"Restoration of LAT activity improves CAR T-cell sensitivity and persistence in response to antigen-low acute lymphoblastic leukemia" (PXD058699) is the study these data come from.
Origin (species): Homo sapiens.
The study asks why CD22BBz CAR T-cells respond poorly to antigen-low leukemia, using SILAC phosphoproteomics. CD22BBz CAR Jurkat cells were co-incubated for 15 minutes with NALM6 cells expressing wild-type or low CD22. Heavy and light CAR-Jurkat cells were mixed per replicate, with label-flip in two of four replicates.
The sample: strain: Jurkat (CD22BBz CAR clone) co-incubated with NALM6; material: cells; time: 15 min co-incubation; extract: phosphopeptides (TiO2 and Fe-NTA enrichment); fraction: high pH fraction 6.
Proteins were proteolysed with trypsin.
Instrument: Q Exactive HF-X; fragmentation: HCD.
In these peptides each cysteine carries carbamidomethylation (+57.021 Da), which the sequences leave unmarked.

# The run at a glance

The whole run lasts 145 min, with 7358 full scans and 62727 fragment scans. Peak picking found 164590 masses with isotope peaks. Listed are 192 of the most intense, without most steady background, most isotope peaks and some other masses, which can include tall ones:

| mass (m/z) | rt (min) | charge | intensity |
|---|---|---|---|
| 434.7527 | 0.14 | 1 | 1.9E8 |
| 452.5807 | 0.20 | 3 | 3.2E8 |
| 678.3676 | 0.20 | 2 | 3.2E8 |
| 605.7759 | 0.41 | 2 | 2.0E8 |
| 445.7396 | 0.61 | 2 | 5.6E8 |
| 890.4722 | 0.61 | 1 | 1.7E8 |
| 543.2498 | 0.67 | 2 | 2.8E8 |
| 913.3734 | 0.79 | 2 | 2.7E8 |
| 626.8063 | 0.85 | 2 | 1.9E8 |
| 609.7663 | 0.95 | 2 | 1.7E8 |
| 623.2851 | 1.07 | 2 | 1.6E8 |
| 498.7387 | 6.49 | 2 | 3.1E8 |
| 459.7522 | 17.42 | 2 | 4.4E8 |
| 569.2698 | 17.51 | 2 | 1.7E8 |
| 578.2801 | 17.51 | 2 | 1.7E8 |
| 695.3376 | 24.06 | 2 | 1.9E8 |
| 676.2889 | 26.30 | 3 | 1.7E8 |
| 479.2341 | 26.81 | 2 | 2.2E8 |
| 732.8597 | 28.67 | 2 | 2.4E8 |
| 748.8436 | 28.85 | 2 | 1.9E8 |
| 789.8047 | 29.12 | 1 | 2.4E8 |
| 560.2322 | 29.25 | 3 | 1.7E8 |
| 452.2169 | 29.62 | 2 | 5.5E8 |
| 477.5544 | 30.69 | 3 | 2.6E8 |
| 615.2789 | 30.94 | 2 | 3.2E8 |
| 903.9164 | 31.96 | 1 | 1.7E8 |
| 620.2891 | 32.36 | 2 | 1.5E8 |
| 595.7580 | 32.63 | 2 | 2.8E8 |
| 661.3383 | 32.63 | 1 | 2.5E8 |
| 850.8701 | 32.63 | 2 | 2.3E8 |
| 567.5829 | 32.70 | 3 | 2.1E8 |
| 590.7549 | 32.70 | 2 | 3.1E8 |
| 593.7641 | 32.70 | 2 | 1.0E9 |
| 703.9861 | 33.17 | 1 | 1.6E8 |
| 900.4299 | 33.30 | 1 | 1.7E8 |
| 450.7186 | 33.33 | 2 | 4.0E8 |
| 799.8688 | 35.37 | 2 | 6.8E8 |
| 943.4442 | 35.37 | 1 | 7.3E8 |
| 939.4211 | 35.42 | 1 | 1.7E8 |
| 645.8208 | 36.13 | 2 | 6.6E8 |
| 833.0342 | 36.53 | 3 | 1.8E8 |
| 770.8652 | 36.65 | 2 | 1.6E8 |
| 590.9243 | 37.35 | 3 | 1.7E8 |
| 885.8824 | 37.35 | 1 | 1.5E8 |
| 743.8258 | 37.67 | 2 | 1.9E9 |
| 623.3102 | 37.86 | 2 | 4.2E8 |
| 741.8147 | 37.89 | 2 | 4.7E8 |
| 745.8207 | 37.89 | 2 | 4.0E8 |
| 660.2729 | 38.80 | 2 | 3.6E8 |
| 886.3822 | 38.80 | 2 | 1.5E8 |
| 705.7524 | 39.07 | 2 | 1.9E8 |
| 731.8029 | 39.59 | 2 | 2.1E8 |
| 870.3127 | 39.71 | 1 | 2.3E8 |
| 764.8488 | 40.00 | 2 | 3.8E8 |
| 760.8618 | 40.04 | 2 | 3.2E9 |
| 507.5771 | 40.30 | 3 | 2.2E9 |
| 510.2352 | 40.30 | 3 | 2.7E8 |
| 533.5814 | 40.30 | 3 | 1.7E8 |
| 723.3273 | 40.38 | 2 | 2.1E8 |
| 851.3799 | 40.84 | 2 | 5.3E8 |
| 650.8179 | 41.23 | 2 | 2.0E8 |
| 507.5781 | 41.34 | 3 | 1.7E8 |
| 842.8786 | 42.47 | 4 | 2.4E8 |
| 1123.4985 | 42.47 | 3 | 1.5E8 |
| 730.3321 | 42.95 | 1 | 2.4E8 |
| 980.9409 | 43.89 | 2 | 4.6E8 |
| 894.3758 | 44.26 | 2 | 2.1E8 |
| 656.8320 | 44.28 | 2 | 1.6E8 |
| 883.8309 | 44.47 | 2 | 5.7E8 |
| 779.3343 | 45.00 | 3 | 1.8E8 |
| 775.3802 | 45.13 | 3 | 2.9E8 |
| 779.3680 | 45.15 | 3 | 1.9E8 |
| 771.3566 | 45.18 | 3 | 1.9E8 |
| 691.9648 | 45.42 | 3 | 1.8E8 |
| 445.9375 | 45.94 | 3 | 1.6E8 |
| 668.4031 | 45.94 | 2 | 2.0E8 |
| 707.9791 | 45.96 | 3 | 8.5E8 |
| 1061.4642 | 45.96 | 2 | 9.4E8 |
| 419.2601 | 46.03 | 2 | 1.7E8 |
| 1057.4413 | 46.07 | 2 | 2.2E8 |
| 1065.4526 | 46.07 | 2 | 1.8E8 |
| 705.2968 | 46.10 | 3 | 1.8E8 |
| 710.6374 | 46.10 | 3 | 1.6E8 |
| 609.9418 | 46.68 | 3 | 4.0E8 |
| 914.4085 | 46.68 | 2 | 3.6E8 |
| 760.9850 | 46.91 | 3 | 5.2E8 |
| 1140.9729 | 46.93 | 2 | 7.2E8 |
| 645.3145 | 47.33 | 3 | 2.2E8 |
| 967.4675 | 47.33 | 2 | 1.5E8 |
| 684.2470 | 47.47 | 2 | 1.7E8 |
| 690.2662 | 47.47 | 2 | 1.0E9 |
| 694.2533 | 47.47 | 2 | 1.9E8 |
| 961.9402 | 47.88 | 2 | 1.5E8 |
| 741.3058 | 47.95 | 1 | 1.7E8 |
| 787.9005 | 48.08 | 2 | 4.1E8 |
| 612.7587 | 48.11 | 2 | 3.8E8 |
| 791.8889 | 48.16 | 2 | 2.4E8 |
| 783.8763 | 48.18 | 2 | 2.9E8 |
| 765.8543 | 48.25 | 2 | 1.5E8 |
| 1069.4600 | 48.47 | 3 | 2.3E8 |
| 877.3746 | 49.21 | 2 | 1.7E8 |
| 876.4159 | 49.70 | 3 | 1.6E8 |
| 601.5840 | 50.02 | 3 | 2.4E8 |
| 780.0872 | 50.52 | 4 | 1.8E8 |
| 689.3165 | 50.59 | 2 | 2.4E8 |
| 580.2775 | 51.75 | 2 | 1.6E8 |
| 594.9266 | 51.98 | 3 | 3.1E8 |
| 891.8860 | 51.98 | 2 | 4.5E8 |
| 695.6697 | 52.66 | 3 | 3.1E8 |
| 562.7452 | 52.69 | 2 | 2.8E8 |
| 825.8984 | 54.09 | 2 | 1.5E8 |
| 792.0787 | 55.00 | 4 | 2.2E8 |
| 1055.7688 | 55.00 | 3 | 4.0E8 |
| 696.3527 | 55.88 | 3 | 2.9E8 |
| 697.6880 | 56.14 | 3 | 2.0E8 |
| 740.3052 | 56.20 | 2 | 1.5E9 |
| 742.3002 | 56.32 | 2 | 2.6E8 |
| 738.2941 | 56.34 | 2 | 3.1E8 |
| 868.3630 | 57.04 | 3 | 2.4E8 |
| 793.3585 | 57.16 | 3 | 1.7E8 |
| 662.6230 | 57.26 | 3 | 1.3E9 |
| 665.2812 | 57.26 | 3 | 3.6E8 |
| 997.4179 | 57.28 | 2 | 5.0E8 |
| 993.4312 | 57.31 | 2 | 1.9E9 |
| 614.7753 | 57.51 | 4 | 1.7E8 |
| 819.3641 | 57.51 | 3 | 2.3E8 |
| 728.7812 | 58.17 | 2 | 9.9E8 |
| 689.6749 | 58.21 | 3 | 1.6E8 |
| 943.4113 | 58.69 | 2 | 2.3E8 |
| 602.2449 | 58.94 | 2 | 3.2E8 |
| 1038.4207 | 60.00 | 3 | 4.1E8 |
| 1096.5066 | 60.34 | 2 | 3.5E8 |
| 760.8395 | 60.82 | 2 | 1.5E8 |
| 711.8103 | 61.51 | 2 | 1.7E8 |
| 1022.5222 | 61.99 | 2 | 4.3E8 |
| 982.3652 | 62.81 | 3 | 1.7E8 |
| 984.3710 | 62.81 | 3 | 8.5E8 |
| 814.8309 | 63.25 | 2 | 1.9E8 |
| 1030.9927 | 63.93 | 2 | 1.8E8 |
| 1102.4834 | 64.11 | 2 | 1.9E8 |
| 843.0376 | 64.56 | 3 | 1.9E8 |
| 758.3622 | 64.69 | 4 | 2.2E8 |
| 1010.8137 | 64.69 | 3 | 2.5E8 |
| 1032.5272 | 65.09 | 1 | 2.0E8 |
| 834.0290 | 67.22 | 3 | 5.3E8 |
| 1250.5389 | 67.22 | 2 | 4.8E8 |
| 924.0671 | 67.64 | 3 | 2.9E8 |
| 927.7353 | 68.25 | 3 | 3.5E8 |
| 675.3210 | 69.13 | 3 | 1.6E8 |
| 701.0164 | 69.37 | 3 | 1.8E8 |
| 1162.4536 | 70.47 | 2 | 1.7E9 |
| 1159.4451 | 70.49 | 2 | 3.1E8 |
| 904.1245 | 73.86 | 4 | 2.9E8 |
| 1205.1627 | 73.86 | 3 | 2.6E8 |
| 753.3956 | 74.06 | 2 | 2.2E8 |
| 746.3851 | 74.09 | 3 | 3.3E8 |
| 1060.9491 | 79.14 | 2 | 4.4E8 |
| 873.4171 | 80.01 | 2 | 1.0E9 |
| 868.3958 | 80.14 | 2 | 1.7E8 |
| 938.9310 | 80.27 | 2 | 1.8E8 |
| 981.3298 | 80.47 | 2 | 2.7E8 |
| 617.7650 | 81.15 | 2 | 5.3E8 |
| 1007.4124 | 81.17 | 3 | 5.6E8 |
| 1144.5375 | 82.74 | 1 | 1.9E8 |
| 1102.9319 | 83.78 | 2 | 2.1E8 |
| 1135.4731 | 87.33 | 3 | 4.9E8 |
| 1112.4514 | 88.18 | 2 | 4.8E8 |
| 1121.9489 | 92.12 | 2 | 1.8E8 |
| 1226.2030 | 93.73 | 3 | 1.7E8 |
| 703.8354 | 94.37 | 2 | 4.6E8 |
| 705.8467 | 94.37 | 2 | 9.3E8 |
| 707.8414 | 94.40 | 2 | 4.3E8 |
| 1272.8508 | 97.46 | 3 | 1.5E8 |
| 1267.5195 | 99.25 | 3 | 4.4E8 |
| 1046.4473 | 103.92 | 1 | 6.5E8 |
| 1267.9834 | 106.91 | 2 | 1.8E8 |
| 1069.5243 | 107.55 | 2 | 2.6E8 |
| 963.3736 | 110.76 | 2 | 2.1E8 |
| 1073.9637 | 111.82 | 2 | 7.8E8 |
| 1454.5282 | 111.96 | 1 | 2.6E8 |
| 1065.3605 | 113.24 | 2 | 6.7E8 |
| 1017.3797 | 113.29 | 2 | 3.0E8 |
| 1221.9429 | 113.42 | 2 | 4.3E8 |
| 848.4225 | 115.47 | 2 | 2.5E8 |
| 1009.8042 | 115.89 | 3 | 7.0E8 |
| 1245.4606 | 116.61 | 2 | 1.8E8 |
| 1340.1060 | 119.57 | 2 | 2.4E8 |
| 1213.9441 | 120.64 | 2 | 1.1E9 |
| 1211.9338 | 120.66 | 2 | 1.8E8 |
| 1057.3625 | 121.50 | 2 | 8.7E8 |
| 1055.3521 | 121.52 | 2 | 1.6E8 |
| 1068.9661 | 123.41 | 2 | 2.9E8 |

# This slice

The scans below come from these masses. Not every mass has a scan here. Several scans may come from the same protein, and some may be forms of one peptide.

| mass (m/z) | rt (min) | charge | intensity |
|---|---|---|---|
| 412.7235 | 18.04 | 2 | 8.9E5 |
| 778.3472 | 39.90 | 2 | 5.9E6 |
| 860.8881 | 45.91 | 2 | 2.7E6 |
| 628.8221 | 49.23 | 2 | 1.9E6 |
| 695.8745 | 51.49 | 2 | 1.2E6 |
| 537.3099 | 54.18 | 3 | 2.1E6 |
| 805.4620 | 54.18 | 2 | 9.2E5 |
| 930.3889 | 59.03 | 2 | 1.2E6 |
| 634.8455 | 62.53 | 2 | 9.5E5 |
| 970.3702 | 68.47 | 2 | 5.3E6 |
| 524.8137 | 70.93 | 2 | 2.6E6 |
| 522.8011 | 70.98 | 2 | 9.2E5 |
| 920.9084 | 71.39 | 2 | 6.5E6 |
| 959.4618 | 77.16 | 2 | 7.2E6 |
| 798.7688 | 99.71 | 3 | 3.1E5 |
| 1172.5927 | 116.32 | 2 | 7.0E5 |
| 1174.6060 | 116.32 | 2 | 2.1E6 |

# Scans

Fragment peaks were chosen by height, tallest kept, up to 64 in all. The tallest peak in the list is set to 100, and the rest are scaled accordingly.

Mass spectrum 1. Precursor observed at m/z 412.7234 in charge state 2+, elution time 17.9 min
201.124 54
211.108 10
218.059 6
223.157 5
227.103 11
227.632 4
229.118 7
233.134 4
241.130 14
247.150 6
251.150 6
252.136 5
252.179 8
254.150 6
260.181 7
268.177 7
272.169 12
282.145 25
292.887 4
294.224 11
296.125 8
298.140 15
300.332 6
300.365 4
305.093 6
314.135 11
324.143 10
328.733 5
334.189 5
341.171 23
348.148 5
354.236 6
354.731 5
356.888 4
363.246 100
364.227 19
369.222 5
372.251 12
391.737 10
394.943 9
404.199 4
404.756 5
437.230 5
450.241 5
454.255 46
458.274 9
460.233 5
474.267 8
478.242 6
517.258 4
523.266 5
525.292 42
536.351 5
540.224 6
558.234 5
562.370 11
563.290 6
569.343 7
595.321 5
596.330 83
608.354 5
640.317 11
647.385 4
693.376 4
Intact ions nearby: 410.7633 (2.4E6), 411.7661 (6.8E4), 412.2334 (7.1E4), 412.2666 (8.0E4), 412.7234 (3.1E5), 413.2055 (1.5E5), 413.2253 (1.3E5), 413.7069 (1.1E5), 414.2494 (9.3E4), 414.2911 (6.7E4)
Peak assignments: 201.124: a2 | 211.108: b2-H2O | 229.118: b2 | 282.145: b3-H2O | 324.143: y2-NH3 | 341.171: y2 | 437.230: y3-NH3 | 454.255: y3 | 525.292: y4 | 596.330: y5
Ranked matches:
#1 EVAALCR(+6.02) [98%]
Protein: X-ray repair cross-complementing protein 6 (XRCC6, P12956)

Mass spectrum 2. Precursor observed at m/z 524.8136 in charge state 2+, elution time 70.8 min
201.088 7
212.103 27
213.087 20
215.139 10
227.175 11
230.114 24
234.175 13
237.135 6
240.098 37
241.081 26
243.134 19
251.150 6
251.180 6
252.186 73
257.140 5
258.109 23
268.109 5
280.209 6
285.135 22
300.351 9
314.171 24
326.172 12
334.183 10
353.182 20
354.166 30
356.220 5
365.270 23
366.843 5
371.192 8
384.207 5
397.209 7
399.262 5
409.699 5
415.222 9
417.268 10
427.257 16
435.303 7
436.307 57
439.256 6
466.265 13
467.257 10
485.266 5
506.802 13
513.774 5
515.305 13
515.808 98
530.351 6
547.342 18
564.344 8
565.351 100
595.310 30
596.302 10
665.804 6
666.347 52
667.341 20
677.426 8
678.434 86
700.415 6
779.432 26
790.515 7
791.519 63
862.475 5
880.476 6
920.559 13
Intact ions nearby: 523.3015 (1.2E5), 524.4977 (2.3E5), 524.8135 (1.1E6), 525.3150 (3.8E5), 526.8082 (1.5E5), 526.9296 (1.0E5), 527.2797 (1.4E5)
Peak assignments: 201.088: internal-EA | 215.139: internal-LT | 227.175: internal-LL | 230.114: a2 | 234.175: y2-H2O | 240.098: b2-H2O | 241.081: b2-NH3 | 243.134: internal-EL | 252.186: y2 | 258.109: b2 | 314.171: internal-LEA | 353.182: b3-H2O | 354.166: b3-NH3 | 356.220: internal-ELL | 365.270: y3 | 371.192: b3 | 415.222: internal-EALT | 427.257: internal-LLEA | 436.307: y4 | 466.265: b4-H2O | 515.808: precursor-H2O²⁺ | 547.342: y5-H2O | 565.351: y5 | 595.310: b5-H2O | 666.347: b6-H2O | 678.434: y6 | 779.432: b7-H2O | 791.519: y7 | 880.476: b8-H2O | 920.559: y8
Ranked matches:
#1 QELLEALTK(+4.03) [99%]
Protein: X-ray repair cross-complementing protein 6 (XRCC6, P12956)

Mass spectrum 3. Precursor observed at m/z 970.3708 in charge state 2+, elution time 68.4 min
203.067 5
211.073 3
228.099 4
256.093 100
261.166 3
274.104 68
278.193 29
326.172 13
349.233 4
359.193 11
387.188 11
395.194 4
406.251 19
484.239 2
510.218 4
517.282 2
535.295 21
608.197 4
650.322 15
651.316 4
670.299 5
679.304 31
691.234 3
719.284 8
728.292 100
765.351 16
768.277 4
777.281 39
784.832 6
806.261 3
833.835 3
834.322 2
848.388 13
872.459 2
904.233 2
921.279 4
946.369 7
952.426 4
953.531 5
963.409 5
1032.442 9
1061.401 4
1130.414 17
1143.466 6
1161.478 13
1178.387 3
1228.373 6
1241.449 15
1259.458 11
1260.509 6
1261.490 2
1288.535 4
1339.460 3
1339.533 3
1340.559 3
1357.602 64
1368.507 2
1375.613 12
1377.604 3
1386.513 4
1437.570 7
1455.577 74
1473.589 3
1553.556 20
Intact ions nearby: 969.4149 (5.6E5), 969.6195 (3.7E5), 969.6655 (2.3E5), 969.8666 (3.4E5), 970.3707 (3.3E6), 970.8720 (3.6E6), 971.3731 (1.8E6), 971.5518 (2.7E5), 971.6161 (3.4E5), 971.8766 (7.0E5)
Peak assignments: 203.067: b2 | 256.093: b3-H2O | 261.166: y2-NH3 | 274.104: b3 | 278.193: y2 | 326.172: internal-PVE | 349.233: y3 | 359.193: a4 | 387.188: b4 | 406.251: y4 | 484.239: b5 | 517.282: y5-H2O | 535.295: y5 | 608.197: internal-PVES(+79.97)D | 650.322: y6 | 728.292: y13-H3PO4²⁺ | 765.351: y7 | 768.277: y13-H2O²⁺ | 777.281: y13²⁺ | 784.832: y14-H3PO4²⁺ | 848.388: y8-H3PO4 | 946.369: y8 | 963.409: y9-H3PO4 | 1061.401: y9 | 1130.414: y10-H3PO4 | 1259.458: y11-H3PO4 | 1455.577: y13-H3PO4 | 1553.556: y13
Ranked matches:
#1 DSAIPVES(+79.97)DT(+79.97)DDEGAPR(+6.02) [99%]
Protein: 60S ribosomal export protein NMD3 (NMD3, Q96D46)

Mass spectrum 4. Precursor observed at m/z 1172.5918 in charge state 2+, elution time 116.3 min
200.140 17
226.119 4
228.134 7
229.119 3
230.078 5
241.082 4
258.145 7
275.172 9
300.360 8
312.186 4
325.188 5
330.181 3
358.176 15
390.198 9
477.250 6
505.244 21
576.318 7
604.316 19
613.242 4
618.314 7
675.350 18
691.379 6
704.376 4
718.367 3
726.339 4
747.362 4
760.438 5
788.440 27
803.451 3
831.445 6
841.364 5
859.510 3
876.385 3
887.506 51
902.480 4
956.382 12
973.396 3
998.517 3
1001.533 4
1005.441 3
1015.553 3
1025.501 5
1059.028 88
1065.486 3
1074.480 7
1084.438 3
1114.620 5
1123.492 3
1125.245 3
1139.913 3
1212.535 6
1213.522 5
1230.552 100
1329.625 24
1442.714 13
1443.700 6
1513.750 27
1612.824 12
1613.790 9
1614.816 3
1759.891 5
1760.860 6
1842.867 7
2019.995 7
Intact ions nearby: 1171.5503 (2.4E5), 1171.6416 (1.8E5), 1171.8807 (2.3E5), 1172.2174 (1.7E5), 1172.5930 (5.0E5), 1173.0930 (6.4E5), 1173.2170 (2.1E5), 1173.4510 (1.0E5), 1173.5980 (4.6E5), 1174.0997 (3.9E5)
Peak assignments: 200.140: a2 | 226.119: internal-PQ | 228.134: b2 | 229.119: internal-LD | 258.145: y2-NH3 | 275.172: y2 | 325.188: b3 | 358.176: internal-PPY | 390.198: y3 | 505.244: internal-PPYF | 604.316: internal-PPYFV | 618.314: y5 | 675.350: internal-PPYFVA | 747.362: y6 | 803.451: a7 | 831.445: b7 | 876.385: y7 | 902.480: b8 | 998.517: b9-NH3 | 1005.441: y8 | 1015.553: b9 | 1059.028: y18²⁺ | 1114.620: b10 | 1212.535: y10-H2O | 1213.522: y10-NH3 | 1230.552: y10 | 1329.625: y11 | 1442.714: y12 | 1513.750: y13 | 1612.824: y14 | 1759.891: y15 | 2019.995: y17
Ranked matches:
#1 NIPPYFVALVPQEEELDDQK [99%]
Protein: X-ray repair cross-complementing protein 6 (XRCC6, P12956)

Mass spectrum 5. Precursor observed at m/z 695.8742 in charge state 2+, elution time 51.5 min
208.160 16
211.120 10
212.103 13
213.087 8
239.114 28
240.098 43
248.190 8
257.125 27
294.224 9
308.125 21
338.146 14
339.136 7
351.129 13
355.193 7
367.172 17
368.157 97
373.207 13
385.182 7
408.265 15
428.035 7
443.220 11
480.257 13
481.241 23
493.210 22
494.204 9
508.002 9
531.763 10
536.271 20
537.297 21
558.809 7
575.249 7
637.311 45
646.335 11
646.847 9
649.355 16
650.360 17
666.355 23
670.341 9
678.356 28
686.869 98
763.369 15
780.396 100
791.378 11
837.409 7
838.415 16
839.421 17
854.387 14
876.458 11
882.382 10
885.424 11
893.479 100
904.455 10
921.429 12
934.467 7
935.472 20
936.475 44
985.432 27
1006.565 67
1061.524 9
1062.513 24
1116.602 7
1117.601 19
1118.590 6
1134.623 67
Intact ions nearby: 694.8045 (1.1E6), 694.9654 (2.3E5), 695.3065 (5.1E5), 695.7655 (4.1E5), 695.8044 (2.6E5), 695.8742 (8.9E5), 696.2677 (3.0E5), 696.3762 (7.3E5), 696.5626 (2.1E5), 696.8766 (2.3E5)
Peak assignments: 239.114: b2-H2O | 240.098: b2-NH3 | 257.125: b2 | 294.224: y2 | 367.172: b3-H2O | 368.157: b3-NH3 | 385.182: b3 | 408.265: y3 | 480.257: b4-H2O | 481.241: b4-NH3 | 558.809: y9-H2O²⁺ | 666.355: y5 | 686.869: precursor-H2O²⁺ | 763.369: y6-NH3 | 780.396: y6 | 837.409: b7-NH3 | 876.458: y7-NH3 | 893.479: y7 | 1006.565: y8 | 1116.602: y9-H2O | 1117.601: y9-NH3 | 1134.623: y9
Ranked matches:
#1 QQQLLNEENLR(+6.02) [99%]
Protein: ATPase family AAA domain-containing protein 3A (ATAD3A, Q9NVI7) (or a close relative)

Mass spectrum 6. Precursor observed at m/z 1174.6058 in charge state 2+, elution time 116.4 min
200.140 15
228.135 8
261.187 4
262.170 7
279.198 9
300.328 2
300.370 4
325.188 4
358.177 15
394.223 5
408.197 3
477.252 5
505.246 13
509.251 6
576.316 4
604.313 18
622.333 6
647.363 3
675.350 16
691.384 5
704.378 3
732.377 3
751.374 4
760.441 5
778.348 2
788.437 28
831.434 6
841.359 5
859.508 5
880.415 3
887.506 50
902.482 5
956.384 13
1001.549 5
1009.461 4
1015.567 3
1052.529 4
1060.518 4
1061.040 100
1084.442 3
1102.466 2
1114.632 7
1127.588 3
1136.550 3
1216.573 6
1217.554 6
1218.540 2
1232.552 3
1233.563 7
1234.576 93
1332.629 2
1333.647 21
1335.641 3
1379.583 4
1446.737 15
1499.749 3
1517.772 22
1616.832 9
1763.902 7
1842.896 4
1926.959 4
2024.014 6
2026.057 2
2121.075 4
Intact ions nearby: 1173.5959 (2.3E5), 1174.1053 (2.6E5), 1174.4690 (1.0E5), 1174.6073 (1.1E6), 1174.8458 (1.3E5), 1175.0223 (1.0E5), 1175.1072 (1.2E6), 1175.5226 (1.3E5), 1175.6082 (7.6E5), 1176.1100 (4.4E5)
Against scan 4, this peptide measures about 4.03 Da heavier. Recurring here: that scan's b2, b3, b7, b8, b9 and b10. Shifted by that mass: scan 4's y2 to 279.198, y3 to 394.223, y5 to 622.333, y6 to 751.374, y7 to 880.415.
Peak assignments: 200.140: a2 | 228.135: b2 | 261.187: y2-H2O | 262.170: y2-NH3 | 279.198: y2 | 325.188: b3 | 358.177: internal-PPY | 394.223: y3 | 505.246: internal-PPYF | 509.251: y4 | 604.313: internal-PPYFV | 622.333: y5 | 675.350: internal-PPYFVA | 691.384: internal-PYFVAL | 704.378: a6 | 732.377: b6 | 751.374: y6 | 831.434: b7 | 880.415: y7 | 902.482: b8 | 1009.461: y8 | 1015.567: b9 | 1052.529: y18-NH3²⁺ | 1061.040: y18²⁺ | 1114.632: b10 | 1216.573: y10-H2O | 1217.554: y10-NH3 | 1234.576: y10 | 1333.647: y11 | 1446.737: y12 | 1499.749: y13-H2O | 1517.772: y13 | 1616.832: y14 | 1763.902: y15 | 1926.959: y16 | 2024.014: y17 | 2121.075: y18
Ranked matches:
#1 NIPPYFVALVPQEEELDDQK(+4.03) [99%]
Protein: X-ray repair cross-complementing protein 6 (XRCC6, P12956)

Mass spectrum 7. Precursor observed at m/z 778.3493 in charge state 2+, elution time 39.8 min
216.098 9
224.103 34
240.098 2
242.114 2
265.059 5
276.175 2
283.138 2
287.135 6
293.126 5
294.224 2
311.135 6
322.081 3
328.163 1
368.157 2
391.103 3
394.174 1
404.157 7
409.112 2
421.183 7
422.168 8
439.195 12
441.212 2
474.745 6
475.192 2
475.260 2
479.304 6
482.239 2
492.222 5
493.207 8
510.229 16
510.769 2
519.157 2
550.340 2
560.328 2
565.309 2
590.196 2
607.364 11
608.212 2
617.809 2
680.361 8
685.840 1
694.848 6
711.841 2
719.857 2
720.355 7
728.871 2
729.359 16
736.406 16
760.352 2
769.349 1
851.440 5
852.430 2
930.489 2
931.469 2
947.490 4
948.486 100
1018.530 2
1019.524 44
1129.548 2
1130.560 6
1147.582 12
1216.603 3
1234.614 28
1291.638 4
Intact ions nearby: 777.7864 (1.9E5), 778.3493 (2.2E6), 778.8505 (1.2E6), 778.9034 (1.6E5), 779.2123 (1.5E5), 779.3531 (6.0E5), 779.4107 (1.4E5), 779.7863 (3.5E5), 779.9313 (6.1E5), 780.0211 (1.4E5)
Peak assignments: 216.098: internal-SQ | 224.103: b3-H3PO4 | 242.114: internal-PGS | 265.059: b2 | 287.135: internal-SQA | 294.224: y2 | 311.135: b4-H3PO4 | 322.081: b3 | 391.103: b4-H2O | 409.112: b4 | 439.195: b5-H3PO4 | 441.212: internal-PGSQA | 474.745: y10²⁺ | 479.304: y5 | 510.229: b6-H3PO4 | 519.157: b5-H2O | 550.340: y6 | 590.196: b6-H2O | 607.364: y7 | 608.212: b6 | 617.809: y13²⁺ | 685.840: y15-H2O²⁺ | 694.848: y15²⁺ | 729.359: precursor-H3PO4²⁺ | 736.406: y8 | 769.349: precursor-H2O²⁺ | 851.440: y9 | 948.486: y10 | 1019.524: y11 | 1130.560: y12-NH3 | 1147.582: y12 | 1216.603: y13-H2O | 1234.614: y13 | 1291.638: y14
Ranked matches:
#1 S(+79.97)PGSQAPDEGAGGALR(+6.02) [99%]
Protein: Zinc finger protein GLI4 (GLI4, P10075)

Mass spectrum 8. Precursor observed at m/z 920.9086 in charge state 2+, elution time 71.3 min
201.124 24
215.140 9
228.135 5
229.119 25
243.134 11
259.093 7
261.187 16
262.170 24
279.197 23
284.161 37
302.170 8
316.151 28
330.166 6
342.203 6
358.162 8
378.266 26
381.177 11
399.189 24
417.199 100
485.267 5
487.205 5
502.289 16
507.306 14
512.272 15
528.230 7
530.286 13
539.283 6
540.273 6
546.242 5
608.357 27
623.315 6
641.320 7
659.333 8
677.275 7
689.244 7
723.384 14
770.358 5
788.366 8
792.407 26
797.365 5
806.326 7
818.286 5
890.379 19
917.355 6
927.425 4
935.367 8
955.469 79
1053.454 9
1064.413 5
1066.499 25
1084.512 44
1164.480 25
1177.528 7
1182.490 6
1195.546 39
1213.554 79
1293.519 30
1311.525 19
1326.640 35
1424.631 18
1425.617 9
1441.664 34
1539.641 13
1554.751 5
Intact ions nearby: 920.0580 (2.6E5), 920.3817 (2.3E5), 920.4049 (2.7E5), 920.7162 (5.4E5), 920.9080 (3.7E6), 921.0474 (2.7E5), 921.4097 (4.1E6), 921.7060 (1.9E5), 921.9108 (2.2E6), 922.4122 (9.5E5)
Peak assignments: 201.124: internal-SL | 215.140: internal-IE-CO | 228.135: internal-VQ | 229.119: internal-LD | 243.134: internal-IE | 259.093: internal-EE | 261.187: y2-H2O | 262.170: y2-NH3 | 279.197: y2 | 284.161: b3-H2O | 302.170: b3 | 316.151: internal-SLD | 330.166: internal-TEV | 342.203: internal-LDI | 358.162: internal-DIE | 378.266: y3 | 399.189: b4-H2O | 417.199: b4 | 487.205: internal-DIEE | 502.289: a5 | 507.306: y4 | 512.272: b5-H2O | 530.286: b5 | 608.357: y5 | 641.320: b6-H2O | 659.333: b6 | 723.384: y6 | 770.358: b7-H2O | 788.366: b7 | 792.407: y7-H3PO4 | 890.379: y7 | 955.469: y8-H3PO4 | 1053.454: y8 | 1084.512: y9-H3PO4 | 1164.480: y9-H2O | 1182.490: y9 | 1213.554: y10-H3PO4 | 1293.519: y10-H2O | 1311.525: y10 | 1326.640: y11-H3PO4 | 1424.631: y11 | 1441.664: y12-H3PO4 | 1539.641: y12 | 1554.751: y13-H3PO4
Ranked matches:
#1 TSLDIEEYS(+79.97)DTEVQK(+4.03) [99%]
Protein: Thiopurine S-methyltransferase (TPMT, P51580)

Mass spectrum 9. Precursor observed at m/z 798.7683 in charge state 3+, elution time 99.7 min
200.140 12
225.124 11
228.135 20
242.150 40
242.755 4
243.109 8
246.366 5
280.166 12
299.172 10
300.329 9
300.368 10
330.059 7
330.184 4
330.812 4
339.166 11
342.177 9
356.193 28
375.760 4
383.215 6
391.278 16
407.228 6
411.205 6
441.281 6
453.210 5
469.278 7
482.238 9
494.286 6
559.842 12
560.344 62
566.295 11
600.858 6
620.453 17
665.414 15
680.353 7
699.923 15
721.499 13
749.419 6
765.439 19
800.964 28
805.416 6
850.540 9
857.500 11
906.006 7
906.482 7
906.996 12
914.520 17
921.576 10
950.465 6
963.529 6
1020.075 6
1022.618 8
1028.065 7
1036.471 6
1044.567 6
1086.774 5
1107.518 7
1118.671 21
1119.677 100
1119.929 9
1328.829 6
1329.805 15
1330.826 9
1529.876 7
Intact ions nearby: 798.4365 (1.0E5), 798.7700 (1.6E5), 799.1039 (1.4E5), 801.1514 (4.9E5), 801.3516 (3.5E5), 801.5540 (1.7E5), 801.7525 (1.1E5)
Peak assignments: 200.140: internal-NI-CO | 225.124: b2-NH3 | 228.135: internal-NI | 242.150: b2 | 243.109: internal-QN | 299.172: internal-NLA | 339.166: b3-NH3 | 342.177: internal-NIN | 356.193: b3 | 391.278: y3 | 441.281: a4 | 469.278: b4 | 560.344: y10²⁺ | 566.295: b5-NH3 | 620.453: y5 | 665.414: y12²⁺ | 699.923: y13-H3PO4²⁺ | 721.499: y6 | 749.419: b7-H2O | 765.439: y14-H3PO4²⁺ | 800.964: y15-H3PO4²⁺ | 805.416: y14-H2O²⁺ | 850.540: y7 | 857.500: y16-H3PO4²⁺ | 906.482: y16²⁺ | 914.520: y17-H3PO4²⁺ | 921.576: y8 | 963.529: y17²⁺ | 1022.618: y9 | 1119.677: y10 | 1329.805: y12 | 1529.876: y14-H3PO4
Ranked matches:
#1 LQNINLAMS(+79.97)PLPTAETPK(+4.03)PLR(+6.02) [99%]
Protein: Hypoxia-inducible factor 1-alpha (HIF1A, Q16665)

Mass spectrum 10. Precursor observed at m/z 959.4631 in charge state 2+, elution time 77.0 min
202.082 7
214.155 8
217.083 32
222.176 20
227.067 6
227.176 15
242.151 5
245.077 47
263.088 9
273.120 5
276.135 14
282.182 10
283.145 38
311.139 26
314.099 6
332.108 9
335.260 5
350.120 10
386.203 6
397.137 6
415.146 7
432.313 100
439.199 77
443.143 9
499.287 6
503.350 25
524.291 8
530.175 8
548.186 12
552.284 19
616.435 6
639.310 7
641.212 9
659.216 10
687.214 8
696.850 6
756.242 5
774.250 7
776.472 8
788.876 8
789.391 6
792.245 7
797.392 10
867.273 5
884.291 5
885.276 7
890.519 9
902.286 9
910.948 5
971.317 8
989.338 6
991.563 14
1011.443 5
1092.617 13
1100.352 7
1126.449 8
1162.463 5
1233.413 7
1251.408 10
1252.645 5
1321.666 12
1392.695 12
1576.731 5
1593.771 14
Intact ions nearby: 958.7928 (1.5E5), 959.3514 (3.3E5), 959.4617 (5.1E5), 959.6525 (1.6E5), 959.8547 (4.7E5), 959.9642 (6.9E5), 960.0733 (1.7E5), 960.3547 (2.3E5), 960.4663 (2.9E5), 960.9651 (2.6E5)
Peak assignments: 222.176: y2 | 227.176: b2 | 273.120: internal-SNA | 282.182: internal-LAP | 335.260: y3 | 386.203: internal-ISNA | 432.313: y4 | 499.287: b5 | 503.350: y5 | 616.435: y6 | 696.850: y13-H3PO4²⁺ | 776.472: y7 | 797.392: y15-H3PO4²⁺ | 890.519: y8 | 991.563: y9 | 1092.617: y10 | 1252.645: y11 | 1321.666: y12-H3PO4 | 1392.695: y13-H3PO4 | 1593.771: y15-H3PO4
Ranked matches:
#1 IISNAS(+79.97)CTTNCLAPLAK(+4.03) [99%]
Protein: Glyceraldehyde-3-phosphate dehydrogenase (GAPDH, P04406)

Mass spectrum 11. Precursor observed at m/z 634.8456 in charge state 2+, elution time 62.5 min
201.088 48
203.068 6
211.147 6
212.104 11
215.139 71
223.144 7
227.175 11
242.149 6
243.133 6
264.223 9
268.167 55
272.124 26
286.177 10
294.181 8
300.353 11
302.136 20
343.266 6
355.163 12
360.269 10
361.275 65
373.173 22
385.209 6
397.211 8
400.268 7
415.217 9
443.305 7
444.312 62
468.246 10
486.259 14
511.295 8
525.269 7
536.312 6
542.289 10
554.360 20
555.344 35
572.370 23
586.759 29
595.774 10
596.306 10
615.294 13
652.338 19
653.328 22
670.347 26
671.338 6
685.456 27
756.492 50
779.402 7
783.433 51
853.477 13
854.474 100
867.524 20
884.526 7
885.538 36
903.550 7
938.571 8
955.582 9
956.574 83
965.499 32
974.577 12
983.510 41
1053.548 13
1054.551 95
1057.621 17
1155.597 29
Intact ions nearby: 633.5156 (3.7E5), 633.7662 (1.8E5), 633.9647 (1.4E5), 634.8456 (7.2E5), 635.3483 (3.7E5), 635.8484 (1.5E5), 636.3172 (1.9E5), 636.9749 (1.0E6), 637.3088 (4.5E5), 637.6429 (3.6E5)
Peak assignments: 201.088: internal-AE | 215.139: b2 | 242.149: internal-IQ | 264.223: y2 | 268.167: b3-H2O | 272.124: internal-AEA | 286.177: b3 | 302.136: internal-TAE | 343.266: y3-H2O | 361.275: y3 | 373.173: internal-TAEA | 385.209: internal-AEAI | 397.211: b4-H2O | 415.217: b4 | 444.312: y4-H3PO4 | 468.246: b5-H2O | 486.259: b5 | 542.289: y4 | 572.370: y5-H3PO4 | 652.338: y5-H2O | 653.328: y5-NH3 | 670.347: y5 | 685.456: y6-H3PO4 | 756.492: y7-H3PO4 | 783.433: y6 | 854.474: y7 | 885.538: y8-H3PO4 | 956.574: y9-H3PO4 | 965.499: y8-H2O | 983.510: y8 | 1054.551: y9 | 1057.621: y10-H3PO4 | 1155.597: y10
Ranked matches:
#1 LTAEAIQT(+79.97)PLK(+4.03) [99%]
Protein: Borealin (CDCA8, Q53HL2)

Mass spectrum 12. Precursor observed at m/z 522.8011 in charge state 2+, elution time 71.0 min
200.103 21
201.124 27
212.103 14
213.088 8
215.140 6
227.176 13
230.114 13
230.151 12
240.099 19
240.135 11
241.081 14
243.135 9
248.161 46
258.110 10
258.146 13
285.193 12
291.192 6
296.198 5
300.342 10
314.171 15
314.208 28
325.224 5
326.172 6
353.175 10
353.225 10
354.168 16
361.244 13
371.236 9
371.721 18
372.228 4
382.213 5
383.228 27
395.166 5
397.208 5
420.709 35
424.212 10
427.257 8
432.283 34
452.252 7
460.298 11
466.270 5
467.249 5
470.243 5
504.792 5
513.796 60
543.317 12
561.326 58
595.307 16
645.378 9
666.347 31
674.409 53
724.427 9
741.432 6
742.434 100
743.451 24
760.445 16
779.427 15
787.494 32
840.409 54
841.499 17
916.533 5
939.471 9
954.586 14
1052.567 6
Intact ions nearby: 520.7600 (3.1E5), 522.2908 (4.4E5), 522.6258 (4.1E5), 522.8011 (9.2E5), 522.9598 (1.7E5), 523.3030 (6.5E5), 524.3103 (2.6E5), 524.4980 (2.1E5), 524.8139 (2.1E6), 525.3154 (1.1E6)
Compared with scan 2, this peptide measures about 4.02 Da lighter. The peaks in common include scan 2's b2. Moved by the same mass: that scan's y2 to 248.161, y3 to 361.244, y4 to 432.283, y5 to 561.326, y6 to 674.409.
Peak assignments: 215.140: internal-LT | 227.176: internal-LL | 230.114: a2 | 230.151: y2-H2O | 240.099: b2-H2O | 241.081: b2-NH3 | 243.135: internal-EL | 248.161: y2 | 258.110: b2 | 314.171: internal-LEA | 354.168: b3-NH3 | 361.244: y3 | 427.257: internal-LLEA | 432.283: y4 | 466.270: b4-H2O | 467.249: b4-NH3 | 513.796: precursor-H2O²⁺ | 543.317: y5-H2O | 561.326: y5 | 595.307: b5-H2O | 666.347: b6-H2O | 674.409: y6 | 779.427: b7-H2O | 787.494: y7 | 916.533: y8
Ranked matches:
#1 QELLEALTK [99%]
Protein: X-ray repair cross-complementing protein 6 (XRCC6, P12956)

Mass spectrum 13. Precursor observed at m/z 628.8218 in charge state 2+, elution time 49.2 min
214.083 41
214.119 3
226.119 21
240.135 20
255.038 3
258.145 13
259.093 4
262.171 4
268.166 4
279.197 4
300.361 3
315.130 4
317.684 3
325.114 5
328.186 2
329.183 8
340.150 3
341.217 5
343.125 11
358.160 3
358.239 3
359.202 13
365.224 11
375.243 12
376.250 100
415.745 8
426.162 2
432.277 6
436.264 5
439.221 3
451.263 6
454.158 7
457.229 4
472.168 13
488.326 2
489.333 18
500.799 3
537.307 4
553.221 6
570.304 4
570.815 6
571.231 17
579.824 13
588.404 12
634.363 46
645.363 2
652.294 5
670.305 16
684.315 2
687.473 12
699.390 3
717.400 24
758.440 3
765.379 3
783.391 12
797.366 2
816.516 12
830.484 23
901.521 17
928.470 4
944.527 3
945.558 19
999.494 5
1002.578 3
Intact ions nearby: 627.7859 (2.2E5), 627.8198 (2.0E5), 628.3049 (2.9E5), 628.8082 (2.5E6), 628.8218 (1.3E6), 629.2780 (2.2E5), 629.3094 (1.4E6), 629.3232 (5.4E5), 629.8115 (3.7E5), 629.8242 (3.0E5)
Peak assignments: 240.135: b3-H2O | 258.145: b3 | 268.166: y2 | 317.684: y6²⁺ | 329.183: b4 | 359.202: y7-H3PO4²⁺ | 365.224: y3 | 415.745: y8-H3PO4²⁺ | 436.264: y4 | 451.263: y9-H3PO4²⁺ | 500.799: y10-H3PO4²⁺ | 537.307: y5 | 579.824: precursor-H3PO4²⁺ | 634.363: y6 | 717.400: y7-H3PO4 | 797.366: y7-H2O | 830.484: y8-H3PO4 | 901.521: y9-H3PO4 | 928.470: y8 | 999.494: y9
Ranked matches:
#1 ASVALT(+79.97)PTAPSR(+6.02) [99%]
Protein: Protein ITPRID2 (ITPRID2, P28290)

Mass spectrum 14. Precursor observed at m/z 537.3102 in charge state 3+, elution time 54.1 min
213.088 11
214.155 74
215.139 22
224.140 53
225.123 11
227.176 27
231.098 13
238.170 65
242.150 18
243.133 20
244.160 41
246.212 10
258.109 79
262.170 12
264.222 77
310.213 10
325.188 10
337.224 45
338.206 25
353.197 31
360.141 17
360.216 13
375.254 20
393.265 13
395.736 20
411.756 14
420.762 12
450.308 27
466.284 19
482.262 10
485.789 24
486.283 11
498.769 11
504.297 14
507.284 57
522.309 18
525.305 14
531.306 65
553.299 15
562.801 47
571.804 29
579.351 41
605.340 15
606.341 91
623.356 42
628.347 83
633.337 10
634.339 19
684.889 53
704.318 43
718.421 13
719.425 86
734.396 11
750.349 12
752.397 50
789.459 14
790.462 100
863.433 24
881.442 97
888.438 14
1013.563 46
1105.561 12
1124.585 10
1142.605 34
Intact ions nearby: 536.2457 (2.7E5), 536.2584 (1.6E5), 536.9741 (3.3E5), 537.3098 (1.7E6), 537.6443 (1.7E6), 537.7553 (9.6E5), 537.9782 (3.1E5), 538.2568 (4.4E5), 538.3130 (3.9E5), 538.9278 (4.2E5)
Peak assignments: 213.088: internal-ET-H2O | 214.155: a2 | 215.139: internal-LE-CO | 224.140: b2-H2O | 225.123: b2-NH3 | 227.176: internal-II | 231.098: internal-ET | 242.150: b2 | 243.133: internal-LE | 244.160: internal-EK(+4.03)-H2O | 246.212: y2-H2O | 262.170: internal-EK(+4.03) | 264.222: y2 | 337.224: b3-H2O | 338.206: b3-NH3 | 360.141: internal-EET | 375.254: y3-H2O | 393.265: y3 | 420.762: b7-H2O²⁺ | 450.308: b4-H2O | 498.769: y8-NH3²⁺ | 504.297: y4-H2O | 507.284: y8²⁺ | 522.309: y4 | 531.306: precursor-H2O³⁺ | 562.801: y9-H2O²⁺ | 571.804: y9²⁺ | 579.351: b5-H2O | 605.340: y5-H2O | 623.356: y5 | 628.347: y10²⁺ | 684.889: y11²⁺ | 734.396: y6-H2O | 752.397: y6 | 863.433: y7-H2O | 881.442: y7 | 1013.563: y8 | 1124.585: y9-H2O | 1142.605: y9
Ranked matches:
#1 QIILEK(+4.03)EETEELK(+4.03) [99%]
Protein: X-ray repair cross-complementing protein 6 (XRCC6, P12956)

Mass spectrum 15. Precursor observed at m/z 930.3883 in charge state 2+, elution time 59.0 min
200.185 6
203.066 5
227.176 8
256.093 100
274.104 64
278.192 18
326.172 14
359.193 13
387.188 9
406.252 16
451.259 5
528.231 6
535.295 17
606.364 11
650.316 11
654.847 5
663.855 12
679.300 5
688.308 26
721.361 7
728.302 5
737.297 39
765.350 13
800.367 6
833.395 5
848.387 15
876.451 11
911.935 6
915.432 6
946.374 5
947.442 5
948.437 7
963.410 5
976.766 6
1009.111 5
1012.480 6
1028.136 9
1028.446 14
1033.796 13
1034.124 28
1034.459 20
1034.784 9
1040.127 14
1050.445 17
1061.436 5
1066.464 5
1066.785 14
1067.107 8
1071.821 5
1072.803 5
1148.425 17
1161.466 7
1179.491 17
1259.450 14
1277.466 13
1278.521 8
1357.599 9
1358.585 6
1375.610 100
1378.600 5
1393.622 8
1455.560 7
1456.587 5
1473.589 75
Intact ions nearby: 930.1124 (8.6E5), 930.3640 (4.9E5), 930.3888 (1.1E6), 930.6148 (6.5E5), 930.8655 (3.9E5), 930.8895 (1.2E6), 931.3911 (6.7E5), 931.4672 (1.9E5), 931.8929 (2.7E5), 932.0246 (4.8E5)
Against scan 3, the neutral mass is about 79.97 Da lighter. Recurring here: scan 3's b2, b3, b4, y2, y4, y5, y6 and y7. Shifted by that mass, divided by the ion's charge: scan 3's y13 to 1473.589, y13²⁺ to 737.297.
Peak assignments: 203.066: b2 | 256.093: b3-H2O | 274.104: b3 | 278.192: y2 | 326.172: internal-PVE | 359.193: a4 | 387.188: b4 | 406.252: y4 | 528.231: internal-PVESD | 535.295: y5 | 650.316: y6 | 688.308: y13-H3PO4²⁺ | 737.297: y13²⁺ | 765.350: y7 | 848.387: y8-H3PO4 | 963.410: y9-H3PO4 | 1050.445: y10-H3PO4 | 1148.425: y10 | 1179.491: y11-H3PO4 | 1259.450: y11-H2O | 1277.466: y11 | 1375.610: y13-H3PO4 | 1473.589: y13
Ranked matches:
#1 DSAIPVESDT(+79.97)DDEGAPR(+6.02) [99%]
Protein: 60S ribosomal export protein NMD3 (NMD3, Q96D46)

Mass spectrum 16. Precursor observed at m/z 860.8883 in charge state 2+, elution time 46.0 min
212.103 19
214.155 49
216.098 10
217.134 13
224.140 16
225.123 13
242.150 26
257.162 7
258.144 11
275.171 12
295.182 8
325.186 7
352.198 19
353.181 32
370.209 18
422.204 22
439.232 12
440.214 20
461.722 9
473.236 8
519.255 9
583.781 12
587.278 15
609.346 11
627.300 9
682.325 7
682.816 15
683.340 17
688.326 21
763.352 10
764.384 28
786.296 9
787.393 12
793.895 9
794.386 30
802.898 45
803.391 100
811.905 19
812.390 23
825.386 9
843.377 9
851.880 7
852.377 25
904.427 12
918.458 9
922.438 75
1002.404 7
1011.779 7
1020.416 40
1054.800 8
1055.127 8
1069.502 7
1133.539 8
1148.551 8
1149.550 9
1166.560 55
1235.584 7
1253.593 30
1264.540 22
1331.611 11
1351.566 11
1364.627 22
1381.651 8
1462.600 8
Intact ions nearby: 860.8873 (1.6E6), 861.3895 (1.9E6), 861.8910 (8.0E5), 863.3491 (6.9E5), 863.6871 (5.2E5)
Peak assignments: 214.155: a2 | 216.098: internal-QS | 224.140: b2-H2O | 225.123: b2-NH3 | 242.150: b2 | 257.162: y2-H2O | 258.144: y2-NH3 | 275.171: y2 | 352.198: b3-H2O | 353.181: b3-NH3 | 370.209: b3 | 439.232: b4-H2O | 440.214: b4-NH3 | 461.722: y8-H3PO4²⁺ | 473.236: y4-H3PO4 | 583.781: y10-H3PO4²⁺ | 587.278: y5-H3PO4 | 627.300: y11-H3PO4²⁺ | 688.326: y6-H3PO4 | 786.296: y6 | 811.905: precursor-H3PO4²⁺ | 825.386: y7-H3PO4 | 851.880: precursor-H2O²⁺ | 852.377: precursor-NH3²⁺ | 922.438: y8-H3PO4 | 1002.404: y8-H2O | 1020.416: y8 | 1069.502: y9-H3PO4 | 1133.539: b10-NH3 | 1166.560: y10-H3PO4 | 1253.593: y11-H3PO4 | 1264.540: y10 | 1351.566: y11 | 1381.651: y12-H3PO4 | 1462.600: y12-NH3
Ranked matches:
#1 QIQSPFPHTNS(+79.97)EQK [99%]
Protein: Protein shisa-2 homolog (SHISA2, Q6UWI4)

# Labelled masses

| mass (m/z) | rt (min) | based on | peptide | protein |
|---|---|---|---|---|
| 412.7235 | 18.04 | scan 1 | EVAALCR(+6.02) | XRCC6 |
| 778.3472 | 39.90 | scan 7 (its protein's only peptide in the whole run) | S(+79.97)PGSQAPDEGAGGALR(+6.02) | GLI4 (rests on one peptide) |
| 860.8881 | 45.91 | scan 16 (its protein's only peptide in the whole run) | QIQSPFPHTNS(+79.97)EQK | SHISA2 (rests on one peptide) |
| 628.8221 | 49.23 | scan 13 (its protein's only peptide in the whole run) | ASVALT(+79.97)PTAPSR(+6.02) | ITPRID2 (rests on one peptide) |
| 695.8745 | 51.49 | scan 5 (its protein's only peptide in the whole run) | QQQLLNEENLR(+6.02) | ATAD3A (or a close relative) (rests on one peptide) |
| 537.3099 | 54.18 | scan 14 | QIILEK(+4.03)EETEELK(+4.03) | XRCC6 |
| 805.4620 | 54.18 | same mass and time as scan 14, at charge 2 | QIILEK(+4.03)EETEELK(+4.03) | XRCC6 |
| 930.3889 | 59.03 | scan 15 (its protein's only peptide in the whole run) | DSAIPVESDT(+79.97)DDEGAPR(+6.02) | NMD3 (rests on one peptide) |
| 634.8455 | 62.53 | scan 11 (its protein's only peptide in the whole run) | LTAEAIQT(+79.97)PLK(+4.03) | CDCA8 (rests on one peptide) |
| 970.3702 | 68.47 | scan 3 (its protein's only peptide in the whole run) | DSAIPVES(+79.97)DT(+79.97)DDEGAPR(+6.02) | NMD3 (rests on one peptide) |
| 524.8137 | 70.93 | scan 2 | QELLEALTK(+4.03) | XRCC6 |
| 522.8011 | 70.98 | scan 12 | QELLEALTK | XRCC6 |
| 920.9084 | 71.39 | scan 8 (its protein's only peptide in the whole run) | TSLDIEEYS(+79.97)DTEVQK(+4.03) | TPMT (rests on one peptide) |
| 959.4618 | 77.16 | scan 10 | IISNAS(+79.97)CTTNCLAPLAK(+4.03) | GAPDH |
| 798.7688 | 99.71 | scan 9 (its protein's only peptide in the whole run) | LQNINLAMS(+79.97)PLPTAETPK(+4.03)PLR(+6.02) | HIF1A (rests on one peptide) |
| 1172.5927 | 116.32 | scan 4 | NIPPYFVALVPQEEELDDQK | XRCC6 |
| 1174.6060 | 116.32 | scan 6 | NIPPYFVALVPQEEELDDQK(+4.03) | XRCC6 |

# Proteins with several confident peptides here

- Scans 1, 2, 4, 6, 12 and 14: 4 peptides of X-ray repair cross-complementing protein 6 (XRCC6, P12956). These scans cover residues 326-338, 393-399, 405-424 and 597-605 of its 609 residues.